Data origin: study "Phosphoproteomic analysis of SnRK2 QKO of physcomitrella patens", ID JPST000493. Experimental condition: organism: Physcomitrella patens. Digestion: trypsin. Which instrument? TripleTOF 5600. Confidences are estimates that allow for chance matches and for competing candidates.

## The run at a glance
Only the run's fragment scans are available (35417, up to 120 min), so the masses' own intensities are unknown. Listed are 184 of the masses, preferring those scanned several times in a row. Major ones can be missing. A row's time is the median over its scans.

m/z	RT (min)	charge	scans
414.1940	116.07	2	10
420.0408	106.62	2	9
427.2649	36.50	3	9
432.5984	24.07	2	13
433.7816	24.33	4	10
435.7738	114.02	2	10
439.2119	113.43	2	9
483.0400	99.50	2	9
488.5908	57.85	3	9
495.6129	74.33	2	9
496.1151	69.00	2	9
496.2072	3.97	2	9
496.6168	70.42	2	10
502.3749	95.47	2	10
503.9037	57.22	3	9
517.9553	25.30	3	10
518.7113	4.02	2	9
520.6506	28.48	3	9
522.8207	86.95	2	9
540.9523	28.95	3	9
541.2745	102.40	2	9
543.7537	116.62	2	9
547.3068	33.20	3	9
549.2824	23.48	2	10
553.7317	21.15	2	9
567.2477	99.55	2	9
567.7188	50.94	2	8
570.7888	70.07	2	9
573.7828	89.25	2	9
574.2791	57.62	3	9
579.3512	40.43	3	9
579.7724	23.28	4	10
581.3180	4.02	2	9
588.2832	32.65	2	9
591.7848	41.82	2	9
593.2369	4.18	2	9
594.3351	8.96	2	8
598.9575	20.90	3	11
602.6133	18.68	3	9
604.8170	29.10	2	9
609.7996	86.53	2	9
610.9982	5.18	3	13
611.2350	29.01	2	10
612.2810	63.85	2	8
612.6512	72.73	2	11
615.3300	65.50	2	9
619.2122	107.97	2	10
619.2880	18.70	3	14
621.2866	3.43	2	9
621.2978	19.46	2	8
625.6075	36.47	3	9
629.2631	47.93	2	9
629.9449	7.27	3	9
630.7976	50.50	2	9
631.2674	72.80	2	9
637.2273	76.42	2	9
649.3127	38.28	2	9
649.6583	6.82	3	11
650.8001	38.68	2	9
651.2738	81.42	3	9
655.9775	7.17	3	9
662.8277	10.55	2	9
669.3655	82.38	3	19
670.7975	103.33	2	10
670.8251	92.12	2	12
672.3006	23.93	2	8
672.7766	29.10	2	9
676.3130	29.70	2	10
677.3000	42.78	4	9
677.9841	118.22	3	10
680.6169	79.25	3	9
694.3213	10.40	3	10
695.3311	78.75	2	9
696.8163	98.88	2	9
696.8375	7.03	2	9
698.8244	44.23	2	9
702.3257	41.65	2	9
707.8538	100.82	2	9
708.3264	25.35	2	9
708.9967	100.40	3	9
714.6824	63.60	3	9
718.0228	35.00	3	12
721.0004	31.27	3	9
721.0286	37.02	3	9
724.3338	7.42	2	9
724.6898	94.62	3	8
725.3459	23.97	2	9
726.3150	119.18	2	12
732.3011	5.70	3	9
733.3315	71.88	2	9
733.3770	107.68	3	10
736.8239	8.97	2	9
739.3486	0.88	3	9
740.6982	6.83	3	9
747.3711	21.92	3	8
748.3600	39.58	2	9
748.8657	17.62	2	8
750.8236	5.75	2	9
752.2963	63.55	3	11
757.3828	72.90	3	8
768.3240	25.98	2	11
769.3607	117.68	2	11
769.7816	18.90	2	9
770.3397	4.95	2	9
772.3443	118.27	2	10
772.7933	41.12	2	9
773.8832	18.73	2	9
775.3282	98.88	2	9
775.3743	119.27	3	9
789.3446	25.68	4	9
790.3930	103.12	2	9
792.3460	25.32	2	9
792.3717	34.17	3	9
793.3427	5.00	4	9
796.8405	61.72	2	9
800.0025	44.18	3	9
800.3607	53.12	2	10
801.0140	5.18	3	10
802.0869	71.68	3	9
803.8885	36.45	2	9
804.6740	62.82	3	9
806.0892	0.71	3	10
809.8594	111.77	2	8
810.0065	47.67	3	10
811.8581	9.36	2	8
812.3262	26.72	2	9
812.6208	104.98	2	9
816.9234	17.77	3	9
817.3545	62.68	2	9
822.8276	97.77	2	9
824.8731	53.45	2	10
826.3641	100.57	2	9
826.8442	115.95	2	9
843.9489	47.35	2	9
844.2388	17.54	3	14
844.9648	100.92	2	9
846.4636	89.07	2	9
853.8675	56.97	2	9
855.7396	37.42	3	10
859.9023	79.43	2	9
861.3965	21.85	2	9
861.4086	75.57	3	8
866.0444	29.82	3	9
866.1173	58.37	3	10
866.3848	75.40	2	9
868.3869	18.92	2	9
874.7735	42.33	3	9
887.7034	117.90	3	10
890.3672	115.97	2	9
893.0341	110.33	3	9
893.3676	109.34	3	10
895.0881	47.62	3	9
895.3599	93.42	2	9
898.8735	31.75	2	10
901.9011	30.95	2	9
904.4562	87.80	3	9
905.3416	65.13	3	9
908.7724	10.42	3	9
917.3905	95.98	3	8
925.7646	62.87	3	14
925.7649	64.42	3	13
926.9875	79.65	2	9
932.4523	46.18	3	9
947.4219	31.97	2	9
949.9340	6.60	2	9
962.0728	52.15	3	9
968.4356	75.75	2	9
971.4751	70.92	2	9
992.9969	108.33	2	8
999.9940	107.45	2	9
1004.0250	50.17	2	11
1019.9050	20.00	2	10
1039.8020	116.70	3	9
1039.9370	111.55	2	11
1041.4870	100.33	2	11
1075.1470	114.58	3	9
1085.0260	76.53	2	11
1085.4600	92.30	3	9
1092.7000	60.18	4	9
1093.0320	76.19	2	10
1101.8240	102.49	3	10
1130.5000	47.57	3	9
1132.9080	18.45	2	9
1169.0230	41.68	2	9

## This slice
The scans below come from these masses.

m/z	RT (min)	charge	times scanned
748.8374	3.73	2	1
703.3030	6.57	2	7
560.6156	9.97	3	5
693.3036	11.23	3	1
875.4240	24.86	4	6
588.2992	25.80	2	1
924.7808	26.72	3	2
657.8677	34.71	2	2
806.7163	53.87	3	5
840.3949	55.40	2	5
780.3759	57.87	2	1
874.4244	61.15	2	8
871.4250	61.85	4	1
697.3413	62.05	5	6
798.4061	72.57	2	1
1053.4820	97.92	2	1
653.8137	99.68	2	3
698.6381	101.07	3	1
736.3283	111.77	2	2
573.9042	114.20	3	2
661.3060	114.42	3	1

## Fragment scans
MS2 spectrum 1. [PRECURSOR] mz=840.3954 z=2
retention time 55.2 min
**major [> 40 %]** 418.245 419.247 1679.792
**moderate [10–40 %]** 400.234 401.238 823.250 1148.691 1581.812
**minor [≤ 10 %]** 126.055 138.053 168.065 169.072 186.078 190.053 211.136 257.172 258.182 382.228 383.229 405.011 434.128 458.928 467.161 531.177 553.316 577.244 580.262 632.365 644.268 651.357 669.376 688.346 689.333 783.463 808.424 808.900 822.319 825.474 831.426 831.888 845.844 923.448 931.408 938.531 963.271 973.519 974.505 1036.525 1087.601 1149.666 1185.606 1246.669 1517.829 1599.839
Leading candidate: [+42.0106]-M[+15.9949]EDPLLPTGS[+79.9663]GLRR
Confidence: 65%
Could also be: [+42.0106]-M[+15.9949]EDPLLPT[+79.9663]GSGLRR (confidence 25%)
Fragment assignments (best match):
| m/z | ion |
|---|---|
| 1679.792 | p |
| 1148.691 | y11-98 |
| 825.474 | y8-98 |
| 1246.669 | y11 |
| 923.448 | y8 |
| 644.268 | b5 |
| 531.177 | b4 |
| 190.053 | b1 |
| 434.128 | b3 |
| 1036.525 | y9 |
| 831.888 | p-17^2 |
| 632.365 | y12-98^2 |
| 580.262 | b5-64 |

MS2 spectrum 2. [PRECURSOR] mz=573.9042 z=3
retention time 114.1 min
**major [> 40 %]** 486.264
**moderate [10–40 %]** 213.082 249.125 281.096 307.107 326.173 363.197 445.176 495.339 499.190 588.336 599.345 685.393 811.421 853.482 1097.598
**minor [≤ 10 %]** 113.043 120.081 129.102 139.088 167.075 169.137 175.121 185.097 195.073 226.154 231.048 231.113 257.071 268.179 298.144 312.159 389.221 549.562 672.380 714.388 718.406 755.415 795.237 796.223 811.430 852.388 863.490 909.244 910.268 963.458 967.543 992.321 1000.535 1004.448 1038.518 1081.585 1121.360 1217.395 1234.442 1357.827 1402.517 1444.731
Leading candidate: GC[+305.0682]DVDNPDIPVDR
Confidence: 85%
Could also be: anything else (confidence 15%)
Fragment assignments:
| m/z | ion |
|---|---|
| 486.264 | y4 |
| 599.345 | y5 |
| 326.173 | PDI internal |
| 175.121 | y1 |
| 1121.360 | b8 |
| 312.159 | PVD internal |
| 389.221 | y3 |
| 714.388 | y6 |
| 795.237 | b5 |
| 811.430 | y7 |
| 1234.442 | b9 |
| 1217.395 | b9-17 |

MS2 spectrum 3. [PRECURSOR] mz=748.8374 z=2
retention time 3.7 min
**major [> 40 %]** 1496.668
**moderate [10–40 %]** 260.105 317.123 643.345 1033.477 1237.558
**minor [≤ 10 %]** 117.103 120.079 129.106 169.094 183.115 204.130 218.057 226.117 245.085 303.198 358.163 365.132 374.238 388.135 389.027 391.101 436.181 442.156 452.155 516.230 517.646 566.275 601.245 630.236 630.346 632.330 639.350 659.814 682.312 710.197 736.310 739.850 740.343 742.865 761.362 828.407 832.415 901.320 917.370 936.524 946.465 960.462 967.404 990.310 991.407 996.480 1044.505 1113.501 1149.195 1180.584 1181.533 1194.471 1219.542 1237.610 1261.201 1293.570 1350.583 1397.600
Leading candidate: VC[+57.0215]GFSNAEEEAVGK
Confidence: 99%
Fragment assignments:
| m/z | ion |
|---|---|
| 1496.668 | p |
| 1237.558 | y12 |
| 1033.477 | y10 |
| 317.123 | b3 |
| 260.105 | b2 |
| 946.465 | y9 |
| 632.330 | y6 |
| 1397.600 | y13 |
| 832.415 | y8 |
| 374.238 | y4 |
| 761.362 | y7 |
| 736.310 | b7 |
| 1219.542 | y12-18 |
| 120.079 | Imm-F |
| 303.198 | y3 |
| 388.135 | EEE internal |
| 452.155 | C[+57.0215]GFS internal |
| 1194.471 | b11 |
| 1350.583 | b13 |

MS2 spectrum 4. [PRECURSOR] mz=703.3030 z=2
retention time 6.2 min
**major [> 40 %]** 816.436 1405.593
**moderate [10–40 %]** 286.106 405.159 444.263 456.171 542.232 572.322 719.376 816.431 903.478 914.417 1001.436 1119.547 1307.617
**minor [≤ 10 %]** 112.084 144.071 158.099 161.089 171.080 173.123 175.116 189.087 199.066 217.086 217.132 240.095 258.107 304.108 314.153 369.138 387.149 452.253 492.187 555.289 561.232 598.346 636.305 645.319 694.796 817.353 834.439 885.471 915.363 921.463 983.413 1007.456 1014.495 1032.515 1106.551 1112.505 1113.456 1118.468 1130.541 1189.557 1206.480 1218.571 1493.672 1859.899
Leading candidate: TSSESPFQSIS[+79.9663]R
Confidence: 55%
Could also be: TSSESPFQS[+79.9663]ISR (confidence 45%)
Fragment assignments (best match):
| m/z | ion |
|---|---|
| 1405.593 | p |
| 816.436 | y7-98 |
| 903.478 | y8-98 |
| 914.417 | y7 |
| 572.322 | y5-98 |
| 444.263 | y4-98 |
| 719.376 | y6-98 |
| 1119.547 | y10-98 |
| 542.232 | y4 |
| 1001.436 | y8 |
| 405.159 | b4 |
| 189.087 | b2 |
| 694.796 | p-17^2 |
| 492.187 | b5 |
| 387.149 | b4-18 |
| 258.107 | b3-18 |
| 1032.515 | y9-98 |
| 161.089 | a2 |
| 817.353 | y6 |
| 983.413 | y8-18 |
| 175.116 | y1 |
| 1113.456 | y9-17 |

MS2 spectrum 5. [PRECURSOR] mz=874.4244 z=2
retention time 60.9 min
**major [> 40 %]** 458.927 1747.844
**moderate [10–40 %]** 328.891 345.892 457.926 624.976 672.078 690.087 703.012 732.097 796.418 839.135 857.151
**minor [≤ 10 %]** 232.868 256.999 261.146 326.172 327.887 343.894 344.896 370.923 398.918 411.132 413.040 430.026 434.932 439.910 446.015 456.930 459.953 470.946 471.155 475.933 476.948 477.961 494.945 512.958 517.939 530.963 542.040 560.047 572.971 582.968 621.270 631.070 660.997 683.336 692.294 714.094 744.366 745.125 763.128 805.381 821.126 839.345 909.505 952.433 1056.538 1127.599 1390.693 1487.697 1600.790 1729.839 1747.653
Leading candidate: unidentified

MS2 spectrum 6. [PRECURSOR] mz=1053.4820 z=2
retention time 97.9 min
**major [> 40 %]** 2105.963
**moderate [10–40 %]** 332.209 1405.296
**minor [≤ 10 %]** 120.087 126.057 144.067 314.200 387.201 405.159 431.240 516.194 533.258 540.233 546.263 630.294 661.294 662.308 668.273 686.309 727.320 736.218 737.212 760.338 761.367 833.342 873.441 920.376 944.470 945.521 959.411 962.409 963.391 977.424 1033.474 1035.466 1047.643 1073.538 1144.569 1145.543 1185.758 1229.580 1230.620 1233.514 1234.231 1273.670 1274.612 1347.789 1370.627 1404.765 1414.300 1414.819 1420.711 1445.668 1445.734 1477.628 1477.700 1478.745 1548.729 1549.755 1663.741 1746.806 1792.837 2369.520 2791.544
Leading candidate: EAIEDAGFEAEAIVDDAGQR
Confidence: 99%
Fragment assignments:
| m/z | ion |
|---|---|
| 2105.963 | p |
| 1144.569 | y11 |
| 873.441 | y8 |
| 661.294 | y6 |
| 962.409 | b9 |
| 1663.741 | y16 |
| 944.470 | y9 |
| 1477.700 | y14 |
| 686.309 | b7 |
| 431.240 | y4 |
| 1073.538 | y10 |
| 540.233 | b5-18 |
| 1233.514 | b12 |
| 546.263 | y5 |
| 1445.668 | b14 |
| 1548.729 | y15 |

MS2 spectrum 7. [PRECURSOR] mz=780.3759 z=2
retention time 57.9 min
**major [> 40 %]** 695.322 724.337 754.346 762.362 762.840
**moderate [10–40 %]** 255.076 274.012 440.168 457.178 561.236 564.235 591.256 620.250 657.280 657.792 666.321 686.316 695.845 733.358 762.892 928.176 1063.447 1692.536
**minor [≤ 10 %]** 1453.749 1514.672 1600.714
Leading candidate: no reliable match

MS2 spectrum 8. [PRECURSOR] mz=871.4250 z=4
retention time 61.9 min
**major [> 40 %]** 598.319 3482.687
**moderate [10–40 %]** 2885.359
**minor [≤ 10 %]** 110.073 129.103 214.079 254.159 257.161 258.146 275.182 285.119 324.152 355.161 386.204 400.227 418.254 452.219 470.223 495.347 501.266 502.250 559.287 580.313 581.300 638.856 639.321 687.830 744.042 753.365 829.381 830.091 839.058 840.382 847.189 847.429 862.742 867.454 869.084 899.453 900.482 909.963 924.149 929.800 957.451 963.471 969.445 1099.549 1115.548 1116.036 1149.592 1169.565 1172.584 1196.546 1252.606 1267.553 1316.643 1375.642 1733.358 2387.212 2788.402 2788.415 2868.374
Leading candidate: RPLKPS[+79.9663]RSDAADMLAQVESNHTVVSDPPEQK
Confidence: 50%
Could also be: RPLKPSRS[+79.9663]DAADMLAQVESNHTVVSDPPEQK (confidence 40%); anything else (confidence 10%)
Fragment assignments (best match):
| m/z | ion |
|---|---|
| 598.319 | y5 |
| 3482.687 | p |
| 2885.359 | b26 |
| 254.159 | b2 |
| 2868.374 | b26-17 |
| 386.204 | y3-18 |
| 501.266 | y4 |
| 257.161 | y2-18 |
| 110.073 | Imm-H |
| 580.313 | y5-18 |
| 899.453 | y8 |
| 581.300 | y5-17 |
| 355.161 | PEQ internal |
| 753.365 | b13^2 |
| 258.146 | y2-17 |
| 687.830 | b12^2 |
| 495.347 | b4 |
| 2387.212 | b22-98 |
| 559.287 | b9^2 |
| 1099.549 | y10 |
| 129.103 | y1-18 |

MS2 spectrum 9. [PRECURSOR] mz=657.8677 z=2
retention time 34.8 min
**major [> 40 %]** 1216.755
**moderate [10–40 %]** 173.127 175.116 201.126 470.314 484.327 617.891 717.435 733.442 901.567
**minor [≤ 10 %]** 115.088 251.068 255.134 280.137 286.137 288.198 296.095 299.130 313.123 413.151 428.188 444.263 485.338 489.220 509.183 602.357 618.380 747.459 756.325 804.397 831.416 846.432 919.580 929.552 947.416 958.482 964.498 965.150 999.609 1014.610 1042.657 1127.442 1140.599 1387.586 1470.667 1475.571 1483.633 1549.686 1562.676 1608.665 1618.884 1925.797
Leading candidate: SLLRPPS[+79.9663]PVLR
Confidence: 99%
Fragment assignments:
| m/z | ion |
|---|---|
| 733.442 | b7-98 |
| 484.327 | y4 |
| 470.314 | b4 |
| 175.116 | y1 |
| 173.127 | a2 |
| 201.126 | b2 |
| 288.198 | y2 |
| 747.459 | y7-98 |
| 831.416 | b7 |
| 929.552 | b9-98 |
| 1042.657 | b10-98 |
| 1140.599 | b10 |

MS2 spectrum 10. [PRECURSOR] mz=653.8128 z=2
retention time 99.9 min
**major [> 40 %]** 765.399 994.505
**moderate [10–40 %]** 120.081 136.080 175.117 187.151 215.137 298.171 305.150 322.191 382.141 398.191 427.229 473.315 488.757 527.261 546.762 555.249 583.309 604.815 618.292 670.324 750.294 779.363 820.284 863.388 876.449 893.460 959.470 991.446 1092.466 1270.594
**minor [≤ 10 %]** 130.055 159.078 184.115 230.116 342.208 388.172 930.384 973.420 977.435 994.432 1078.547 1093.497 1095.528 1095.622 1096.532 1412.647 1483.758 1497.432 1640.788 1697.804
Leading candidate: LTTQIS[+79.9663]NFFR
Confidence: 99%
Fragment assignments:
| m/z | ion |
|---|---|
| 765.399 | y6-98 |
| 994.505 | y8-98 |
| 750.294 | y5 |
| 175.117 | y1 |
| 863.388 | y6 |
| 893.460 | y7-98 |
| 215.137 | b2 |
| 298.171 | b3-18 |
| 322.191 | y2 |
| 583.309 | y4 |
| 1092.466 | y8 |
| 120.081 | Imm-F |
| 604.815 | p-98^2 |
| 991.446 | y7 |
| 230.116 | TQ internal |
| 973.420 | y7-18 |

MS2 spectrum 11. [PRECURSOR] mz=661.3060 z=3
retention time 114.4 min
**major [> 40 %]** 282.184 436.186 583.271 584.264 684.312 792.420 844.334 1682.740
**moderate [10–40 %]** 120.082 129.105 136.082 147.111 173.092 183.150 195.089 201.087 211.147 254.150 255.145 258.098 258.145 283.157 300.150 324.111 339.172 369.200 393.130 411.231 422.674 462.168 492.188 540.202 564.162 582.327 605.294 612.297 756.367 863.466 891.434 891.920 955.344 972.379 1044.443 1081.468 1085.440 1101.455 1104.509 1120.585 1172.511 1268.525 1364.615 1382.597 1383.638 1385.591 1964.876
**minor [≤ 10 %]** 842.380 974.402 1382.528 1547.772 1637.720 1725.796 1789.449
Leading candidate: EAVGDKPLAEQC[+57.0215]TFC[+57.0215]EK
Confidence: 99%
Fragment assignments:
| m/z | ion |
|---|---|
| 844.334 | y6 |
| 436.186 | y3 |
| 684.312 | y5 |
| 583.271 | b6-17 |
| 282.184 | PLA internal |
| 1682.740 | y14 |
| 792.420 | b8-18 |
| 1101.455 | y8 |
| 173.092 | a2 |
| 147.111 | y1 |
| 972.379 | y7 |
| 258.145 | y2-18 |
| 300.150 | b3 |
| 120.082 | Imm-F |
| 201.087 | b2 |
| 339.172 | b4-18 |
| 422.674 | y6^2 |
| 863.466 | b9-18 |
| 1382.597 | y11 |
| 1120.585 | b11-18 |
| 1268.525 | y10-17 |
| 1364.615 | y11-18 |

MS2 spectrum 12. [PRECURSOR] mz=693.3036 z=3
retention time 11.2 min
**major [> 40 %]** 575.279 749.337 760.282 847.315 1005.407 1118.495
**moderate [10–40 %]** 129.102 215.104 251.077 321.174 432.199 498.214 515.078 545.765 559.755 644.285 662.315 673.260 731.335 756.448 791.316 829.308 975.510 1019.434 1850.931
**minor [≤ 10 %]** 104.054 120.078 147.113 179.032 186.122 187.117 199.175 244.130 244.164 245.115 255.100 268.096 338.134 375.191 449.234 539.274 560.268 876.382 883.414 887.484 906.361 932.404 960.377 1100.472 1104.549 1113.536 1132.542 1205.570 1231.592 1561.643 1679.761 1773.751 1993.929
Leading candidate: VDMSGKEEELLSSGS[+79.9663]QSSK
Confidence: 95%
Fragment assignments:
| m/z | ion |
|---|---|
| 847.315 | y8 |
| 749.337 | y8-98 |
| 1118.495 | b10 |
| 1005.407 | b9 |
| 575.279 | y6-98 |
| 760.282 | y7 |
| 662.315 | y7-98 |
| 673.260 | y6 |
| 321.174 | y3 |
| 559.755 | b10^2 |
| 829.308 | y8-18 |
| 129.102 | y1-18 |
| 215.104 | b2 |
| 975.510 | y10-98 |
| 932.404 | y17^2 |
| 449.234 | y4 |
| 876.382 | b8 |
| 883.414 | y17-98^2 |
| 104.054 | Imm-M |
| 147.113 | y1 |
| 186.122 | GK internal |
| 1100.472 | b10-18 |
| 1104.549 | y11-98 |
| 1231.592 | b11 |

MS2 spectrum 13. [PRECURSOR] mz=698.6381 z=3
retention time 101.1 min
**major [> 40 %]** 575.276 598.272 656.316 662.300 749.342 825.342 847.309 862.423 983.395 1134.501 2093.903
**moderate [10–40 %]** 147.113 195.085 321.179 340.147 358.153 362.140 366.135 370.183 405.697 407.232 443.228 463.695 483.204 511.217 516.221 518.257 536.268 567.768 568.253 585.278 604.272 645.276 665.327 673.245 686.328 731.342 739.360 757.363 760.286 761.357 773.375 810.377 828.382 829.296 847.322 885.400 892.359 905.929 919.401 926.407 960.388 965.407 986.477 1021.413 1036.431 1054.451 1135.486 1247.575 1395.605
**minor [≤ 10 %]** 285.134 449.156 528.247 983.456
Leading candidate: VDM[+15.9949]SGKEEELLSSGSQSS[+79.9663]K
Confidence: 40%
Could also be: VDM[+15.9949]SGKEEELLSSGS[+79.9663]QSSK (confidence 35%); VDM[+15.9949]SGKEEELLSSGSQS[+79.9663]SK (confidence 25%)
Fragment assignments (best match):
| m/z | ion |
|---|---|
| 749.342 | y8-98 |
| 1134.501 | b10 |
| 2093.903 | p |
| 575.276 | y6-98 |
| 862.423 | y9-98 |
| 662.300 | y7-98 |
| 1021.413 | b9 |
| 965.407 | b18-18^2 |
| 760.286 | y7 |
| 1247.575 | b11 |
| 673.245 | y6 |
| 960.388 | y9 |
| 511.217 | b9^2 |
| 518.257 | y5-98 |
| 362.140 | b3 |
| 147.113 | y1 |
| 829.296 | y8-18 |
| 892.359 | b8 |
| 847.322 | y8 |
| 528.247 | y10-18^2 |

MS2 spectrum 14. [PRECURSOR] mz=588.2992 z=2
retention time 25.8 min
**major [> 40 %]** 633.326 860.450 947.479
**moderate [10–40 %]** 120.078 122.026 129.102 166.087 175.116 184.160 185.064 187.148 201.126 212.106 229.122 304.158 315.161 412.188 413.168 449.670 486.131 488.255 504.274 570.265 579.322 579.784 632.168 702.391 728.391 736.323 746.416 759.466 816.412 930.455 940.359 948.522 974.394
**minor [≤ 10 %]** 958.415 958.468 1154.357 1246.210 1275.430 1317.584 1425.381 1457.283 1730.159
Leading candidate: DLSNLETIDR
Confidence: 99%
Fragment assignments:
| m/z | ion |
|---|---|
| 633.326 | y5 |
| 947.479 | y8 |
| 860.450 | y7 |
| 201.126 | a2 |
| 504.274 | y4 |
| 229.122 | b2 |
| 412.188 | b4-18 |
| 746.416 | y6 |
| 413.168 | b4-17 |
| 175.116 | y1 |
| 579.784 | p-17^2 |
| 728.391 | y6-18 |
| 930.455 | y8-17 |

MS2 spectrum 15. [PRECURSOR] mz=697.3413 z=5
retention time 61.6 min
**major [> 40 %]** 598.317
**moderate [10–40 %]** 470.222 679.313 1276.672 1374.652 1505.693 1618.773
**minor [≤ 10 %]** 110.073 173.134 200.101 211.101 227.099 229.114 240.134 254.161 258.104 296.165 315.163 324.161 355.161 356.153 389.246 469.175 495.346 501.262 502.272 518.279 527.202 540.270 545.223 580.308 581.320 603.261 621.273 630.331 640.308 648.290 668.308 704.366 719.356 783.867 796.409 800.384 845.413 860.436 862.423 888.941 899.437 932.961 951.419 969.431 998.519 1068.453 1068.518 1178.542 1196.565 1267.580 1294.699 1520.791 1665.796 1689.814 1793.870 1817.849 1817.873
Leading candidate: RPLKPSRS[+79.9663]DAADMLAQVESNHTVVSDPPEQK
Confidence: 55%
Could also be: RPLKPS[+79.9663]RSDAADMLAQVESNHTVVSDPPEQK (confidence 45%)
Fragment assignments (best match):
| m/z | ion |
|---|---|
| 598.317 | y5 |
| 679.313 | b12-17^2 |
| 1505.693 | b13 |
| 1276.672 | b12-98 |
| 1374.652 | b12 |
| 1618.773 | b14 |
| 783.867 | y14^2 |
| 1793.870 | y16 |
| 899.437 | y8 |
| 800.384 | y7 |
| 704.366 | b13-98^2 |
| 1665.796 | y15 |
| 254.161 | b2 |
| 796.409 | b15-98^2 |
| 355.161 | PEQ internal |
| 110.073 | Imm-H |
| 581.320 | b11-98^2 |
| 845.413 | b15^2 |
| 495.346 | b4 |
| 501.262 | y4 |
| 932.961 | y17^2 |
| 200.101 | AQ internal |
| 719.356 | y13^2 |
| 888.941 | y16-17^2 |
| 1817.873 | b16 |
| 1520.791 | b14-98 |
| 540.270 | b14^3 |
| 580.308 | y5-18 |
| 860.436 | b16-98^2 |
| 1689.814 | b15 |
| 998.519 | y9 |

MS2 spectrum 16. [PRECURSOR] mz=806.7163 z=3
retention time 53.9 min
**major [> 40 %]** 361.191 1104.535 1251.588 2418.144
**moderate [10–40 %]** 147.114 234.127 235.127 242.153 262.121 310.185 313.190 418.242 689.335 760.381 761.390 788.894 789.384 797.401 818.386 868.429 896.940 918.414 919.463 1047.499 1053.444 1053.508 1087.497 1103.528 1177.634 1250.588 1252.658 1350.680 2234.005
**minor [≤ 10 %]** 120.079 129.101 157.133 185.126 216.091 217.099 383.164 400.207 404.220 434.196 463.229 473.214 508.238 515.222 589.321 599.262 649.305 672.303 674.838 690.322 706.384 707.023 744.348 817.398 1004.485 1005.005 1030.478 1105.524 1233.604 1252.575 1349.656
Leading candidate: ALQSQS[+79.9663]FGAVGDDRVTPALDYK
Confidence: 85%
Could also be: anything else (confidence 15%)
Fragment assignments:
| m/z | ion |
|---|---|
| 2418.144 | p |
| 310.185 | y2 |
| 313.190 | b3 |
| 896.940 | y17-98^2 |
| 1053.508 | y19^2 |
| 147.114 | y1 |
| 1177.634 | y10 |
| 2234.005 | y20 |
| 1004.485 | y19-98^2 |
| 157.133 | a2 |
| 706.384 | y6 |
| 589.321 | y10^2 |
| 120.079 | Imm-F |
| 185.126 | b2 |
| 404.220 | y7^2 |

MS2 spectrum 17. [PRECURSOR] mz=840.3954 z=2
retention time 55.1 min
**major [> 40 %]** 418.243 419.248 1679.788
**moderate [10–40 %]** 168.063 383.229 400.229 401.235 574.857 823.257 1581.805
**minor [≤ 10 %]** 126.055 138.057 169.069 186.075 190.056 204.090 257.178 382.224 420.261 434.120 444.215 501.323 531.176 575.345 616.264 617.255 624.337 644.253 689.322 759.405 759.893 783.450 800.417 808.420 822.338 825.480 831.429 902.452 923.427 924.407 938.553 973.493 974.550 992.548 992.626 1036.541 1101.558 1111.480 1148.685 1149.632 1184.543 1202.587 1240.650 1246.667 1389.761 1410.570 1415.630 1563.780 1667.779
Leading candidate: [+42.0106]-M[+15.9949]EDPLLPTGS[+79.9663]GLRR
Confidence: 60%
Could also be: [+42.0106]-M[+15.9949]EDPLLPT[+79.9663]GSGLRR (confidence 25%)
Fragment assignments (best match):
| m/z | ion |
|---|---|
| 1679.788 | p |
| 574.857 | y11-98^2 |
| 825.480 | y8-98 |
| 1246.667 | y11 |
| 531.176 | b4 |
| 190.056 | b1 |
| 434.120 | b3 |
| 1036.541 | y9 |
| 501.323 | y4 |
| 644.253 | b5 |
| 938.553 | y9-98 |
| 1148.685 | y11-98 |
| 616.264 | a5 |
| 1149.632 | y10 |

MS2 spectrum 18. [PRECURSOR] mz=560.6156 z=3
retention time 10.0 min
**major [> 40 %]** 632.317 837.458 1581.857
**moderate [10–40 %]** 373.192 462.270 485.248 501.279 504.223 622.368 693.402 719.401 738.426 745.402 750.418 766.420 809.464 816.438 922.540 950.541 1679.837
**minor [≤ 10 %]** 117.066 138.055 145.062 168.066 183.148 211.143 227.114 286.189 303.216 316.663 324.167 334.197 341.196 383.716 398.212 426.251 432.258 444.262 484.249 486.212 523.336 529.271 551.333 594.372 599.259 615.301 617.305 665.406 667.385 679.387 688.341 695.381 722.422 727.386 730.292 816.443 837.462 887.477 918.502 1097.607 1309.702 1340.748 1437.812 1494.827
Leading candidate: SGPSRPLAAIMS[+79.9663]ERK
Confidence: 99%
Fragment assignments:
| m/z | ion |
|---|---|
| 632.317 | y5-98 |
| 837.458 | b9 |
| 1679.837 | p |
| 809.464 | a9 |
| 766.420 | b8 |
| 745.402 | y6-98 |
| 501.279 | y4-98 |
| 738.426 | a8 |
| 719.401 | y13-98^2 |
| 485.248 | b5 |
| 816.438 | y7-98 |
| 950.541 | b10 |
| 622.368 | PSRPLA internal |
| 303.216 | y2 |
| 695.381 | b7 |
| 1437.812 | y13-98 |
| 887.477 | y8-98 |
| 398.212 | GPSR internal |
| 667.385 | a7 |
| 599.259 | y4 |
| 1494.827 | y14-98 |
| 551.333 | PSRPL internal |
| 316.663 | y5-98^2 |
| 341.196 | PSR internal |
| 145.062 | b2 |
| 383.716 | b8^2 |
| 117.066 | a2 |
| 183.148 | PL-28 internal |
| 211.143 | PL internal |
| 286.189 | y2-17 |
| 432.258 | y3 |
| 730.292 | y5 |
| 1097.607 | y10-98 |
| 1340.748 | y12-98 |

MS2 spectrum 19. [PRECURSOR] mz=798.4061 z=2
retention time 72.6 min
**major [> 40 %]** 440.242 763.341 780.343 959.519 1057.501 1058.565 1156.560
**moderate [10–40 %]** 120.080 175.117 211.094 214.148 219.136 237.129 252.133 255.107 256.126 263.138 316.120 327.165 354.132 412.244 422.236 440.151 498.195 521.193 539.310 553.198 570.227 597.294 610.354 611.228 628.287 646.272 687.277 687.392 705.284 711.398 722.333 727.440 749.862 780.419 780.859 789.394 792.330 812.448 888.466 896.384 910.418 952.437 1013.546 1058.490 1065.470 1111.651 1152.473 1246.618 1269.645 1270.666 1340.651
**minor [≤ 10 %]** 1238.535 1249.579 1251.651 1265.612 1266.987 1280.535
Leading candidate: GPTALVFTTPISPS[+79.9663]K
Confidence: 70%
Could also be: GPTALVFTTPIS[+79.9663]PSK (confidence 30%)
Fragment assignments (best match):
| m/z | ion |
|---|---|
| 1156.560 | y10 |
| 1057.501 | y9 |
| 1058.565 | y10-98 |
| 959.519 | y9-98 |
| 440.242 | b5 |
| 910.418 | y8 |
| 1269.645 | y11 |
| 610.354 | y6-98 |
| 789.394 | p-18^2 |
| 120.080 | Imm-F |
| 422.236 | b5-18 |
| 539.310 | b6 |
| 256.126 | b3 |
| 327.165 | b4 |
| 888.466 | b9 |
| 498.195 | y4 |
| 711.398 | y7-98 |
| 812.448 | y8-98 |
| 1340.651 | y12 |
| 1251.651 | y11-18 |

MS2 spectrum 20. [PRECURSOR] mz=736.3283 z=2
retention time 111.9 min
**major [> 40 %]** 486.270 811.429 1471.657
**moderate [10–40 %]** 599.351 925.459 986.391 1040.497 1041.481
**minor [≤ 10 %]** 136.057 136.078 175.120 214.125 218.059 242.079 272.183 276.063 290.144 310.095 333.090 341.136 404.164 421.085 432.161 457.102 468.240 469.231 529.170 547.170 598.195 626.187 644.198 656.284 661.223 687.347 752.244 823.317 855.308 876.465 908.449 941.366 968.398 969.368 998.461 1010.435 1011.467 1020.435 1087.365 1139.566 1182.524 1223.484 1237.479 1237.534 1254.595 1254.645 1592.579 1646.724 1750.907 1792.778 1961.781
Against scan 2, this peptide measures about 248.05 Da lighter. Shared peaks include that scan's y1, y4, y5 and y7. Shifted by that mass: scan 2's b9 to 986.391.
Leading candidate: GC[+57.0215]DVDNPDIPVDR
Confidence: 99%
Fragment assignments:
| m/z | ion |
|---|---|
| 486.270 | y4 |
| 811.429 | y7 |
| 986.391 | b9 |
| 599.351 | y5 |
| 1040.497 | y9 |
| 925.459 | y8 |
| 333.090 | b3 |
| 175.120 | y1 |
| 644.198 | b6-17 |
| 969.368 | b9-17 |
| 218.059 | b2 |
| 469.231 | y4-17 |
| 661.223 | b6 |
| 1139.566 | y10 |
| 290.144 | y2 |
| 432.161 | b4 |
| 529.170 | b5-18 |
| 855.308 | b8-18 |
| 1254.595 | y11 |
| 276.063 | C[+57.0215]D internal |
| 908.449 | y8-17 |
| 1182.524 | b11 |

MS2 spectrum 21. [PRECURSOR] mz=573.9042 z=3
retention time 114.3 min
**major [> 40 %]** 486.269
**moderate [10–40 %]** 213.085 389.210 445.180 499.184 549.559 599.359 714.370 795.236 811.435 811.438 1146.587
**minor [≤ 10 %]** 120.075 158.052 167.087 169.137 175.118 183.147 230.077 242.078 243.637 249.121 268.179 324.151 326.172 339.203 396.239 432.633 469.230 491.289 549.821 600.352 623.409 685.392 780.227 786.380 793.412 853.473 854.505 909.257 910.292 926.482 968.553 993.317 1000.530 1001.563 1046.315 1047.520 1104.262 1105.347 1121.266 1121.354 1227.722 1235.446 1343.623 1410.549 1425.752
The same precursor as scan 2 and at about the same time. Shared peaks include that scan's b5, b8, y1, y4, y5 and y7.
Leading candidate: GC[+305.0682]DVDNPDIPVDR
Confidence: 85%
Could also be: anything else (confidence 15%)
Fragment assignments:
| m/z | ion |
|---|---|
| 486.269 | y4 |
| 599.359 | y5 |
| 811.435 | y7 |
| 795.236 | b5 |
| 389.210 | y3 |
| 714.370 | y6 |
| 326.172 | PDI internal |
| 175.118 | y1 |
| 243.637 | y4^2 |
| 230.077 | DN internal |
| 909.257 | b6 |
| 1121.354 | b8 |
| 793.412 | y7-18 |

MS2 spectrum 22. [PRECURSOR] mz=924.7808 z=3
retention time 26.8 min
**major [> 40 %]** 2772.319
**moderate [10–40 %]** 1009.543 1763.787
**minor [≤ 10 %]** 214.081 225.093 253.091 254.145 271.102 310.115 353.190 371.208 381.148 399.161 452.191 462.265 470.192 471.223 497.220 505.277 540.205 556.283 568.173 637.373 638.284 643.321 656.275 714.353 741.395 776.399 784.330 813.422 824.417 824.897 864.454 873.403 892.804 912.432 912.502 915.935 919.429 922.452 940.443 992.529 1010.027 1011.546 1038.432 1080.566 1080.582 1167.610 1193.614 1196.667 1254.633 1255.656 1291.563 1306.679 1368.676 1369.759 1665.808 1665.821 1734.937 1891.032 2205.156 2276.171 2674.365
Leading candidate: SGS[+79.9663]GGAAWQRPGVLNSSAPVVASGQHSK
Confidence: 50%
Could also be: S[+79.9663]GSGGAAWQRPGVLNSSAPVVASGQHSK (confidence 45%)
Fragment assignments (best match):
| m/z | ion |
|---|---|
| 2772.319 | p |
| 1009.543 | y10 |
| 1763.787 | b18 |
| 813.422 | y8 |
| 714.353 | y7 |
| 643.321 | y6 |
| 505.277 | y10^2 |
| 940.443 | b10-98 |
| 1167.610 | y12 |
| 556.283 | y5 |
| 2205.156 | y21 |
| 1010.027 | y20^2 |
| 1368.676 | y14 |
| 656.275 | b8-98 |
| 1038.432 | b10 |
| 470.192 | b7-98 |
| 1734.937 | y18 |
| 399.161 | b6-98 |
| 2276.171 | y22 |
| 371.208 | y3 |
| 1665.808 | b18-98 |
| 1254.633 | y13 |
| 912.502 | y9 |
| 1291.563 | b13 |
| 873.403 | b18-18^2 |
| 992.529 | y10-17 |
| 741.395 | y15^2 |
| 1891.032 | y19 |
| 1080.582 | y11 |
| 1306.679 | b14-98 |
| 568.173 | b7 |
| 1193.614 | y24-18^2 |
| 214.081 | b3-98 |
| 271.102 | b4-98 |
| 353.190 | y3-18 |
| 784.330 | b9-98 |

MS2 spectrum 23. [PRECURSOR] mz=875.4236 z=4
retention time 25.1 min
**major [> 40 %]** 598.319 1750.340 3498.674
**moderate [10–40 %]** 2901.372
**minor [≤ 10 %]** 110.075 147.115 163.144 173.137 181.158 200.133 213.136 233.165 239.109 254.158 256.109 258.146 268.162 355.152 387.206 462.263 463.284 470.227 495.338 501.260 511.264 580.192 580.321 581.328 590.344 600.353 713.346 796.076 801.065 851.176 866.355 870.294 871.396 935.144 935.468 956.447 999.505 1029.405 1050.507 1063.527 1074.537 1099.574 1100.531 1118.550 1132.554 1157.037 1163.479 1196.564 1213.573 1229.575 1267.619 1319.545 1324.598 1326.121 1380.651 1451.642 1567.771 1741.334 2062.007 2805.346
Leading candidate: RPLKPSRS[+79.9663]DAADM[+15.9949]LAQVESNHTVVSDPPEQK
Confidence: 45%
Could also be: RPLKPS[+79.9663]RSDAADM[+15.9949]LAQVESNHTVVSDPPEQK (confidence 35%); anything else (confidence 20%)
Fragment assignments (best match):
| m/z | ion |
|---|---|
| 598.319 | y5 |
| 3498.674 | p |
| 2901.372 | b26 |
| 254.158 | b2 |
| 581.328 | b11-98^2 |
| 501.260 | y4 |
| 1099.574 | y10 |
| 258.146 | y2-17 |
| 495.338 | b4 |
| 713.346 | y6 |
| 1100.531 | b9-17 |
| 2062.007 | b18 |
| 147.115 | y1 |

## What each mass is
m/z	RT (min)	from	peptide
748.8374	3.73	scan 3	VC[+57.0215]GFSNAEEEAVGK
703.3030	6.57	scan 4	TSSESPFQSIS[+79.9663]R (site uncertain)
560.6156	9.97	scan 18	SGPSRPLAAIMS[+79.9663]ERK
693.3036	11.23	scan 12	VDMSGKEEELLSSGS[+79.9663]QSSK
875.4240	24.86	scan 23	RPLKPSRS[+79.9663]DAADM[+15.9949]LAQVESNHTVVSDPPEQK (site uncertain)
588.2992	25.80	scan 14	DLSNLETIDR
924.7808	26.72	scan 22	SGS[+79.9663]GGAAWQRPGVLNSSAPVVASGQHSK (site uncertain)
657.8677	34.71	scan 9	SLLRPPS[+79.9663]PVLR
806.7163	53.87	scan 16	ALQSQS[+79.9663]FGAVGDDRVTPALDYK
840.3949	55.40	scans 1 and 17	[+42.0106]-M[+15.9949]EDPLLPTGS[+79.9663]GLRR (site uncertain)
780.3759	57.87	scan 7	unassigned
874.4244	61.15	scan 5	unassigned
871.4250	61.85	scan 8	RPLKPS[+79.9663]RSDAADMLAQVESNHTVVSDPPEQK (site uncertain)
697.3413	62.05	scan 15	RPLKPSRS[+79.9663]DAADMLAQVESNHTVVSDPPEQK (site uncertain)
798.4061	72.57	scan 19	GPTALVFTTPISPS[+79.9663]K (site uncertain)
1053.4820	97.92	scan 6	EAIEDAGFEAEAIVDDAGQR
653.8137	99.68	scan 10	LTTQIS[+79.9663]NFFR
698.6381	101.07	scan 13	VDM[+15.9949]SGKEEELLSSGSQSS[+79.9663]K (site uncertain)
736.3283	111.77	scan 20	GC[+57.0215]DVDNPDIPVDR
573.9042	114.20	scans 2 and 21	GC[+305.0682]DVDNPDIPVDR
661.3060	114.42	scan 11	EAVGDKPLAEQC[+57.0215]TFC[+57.0215]EK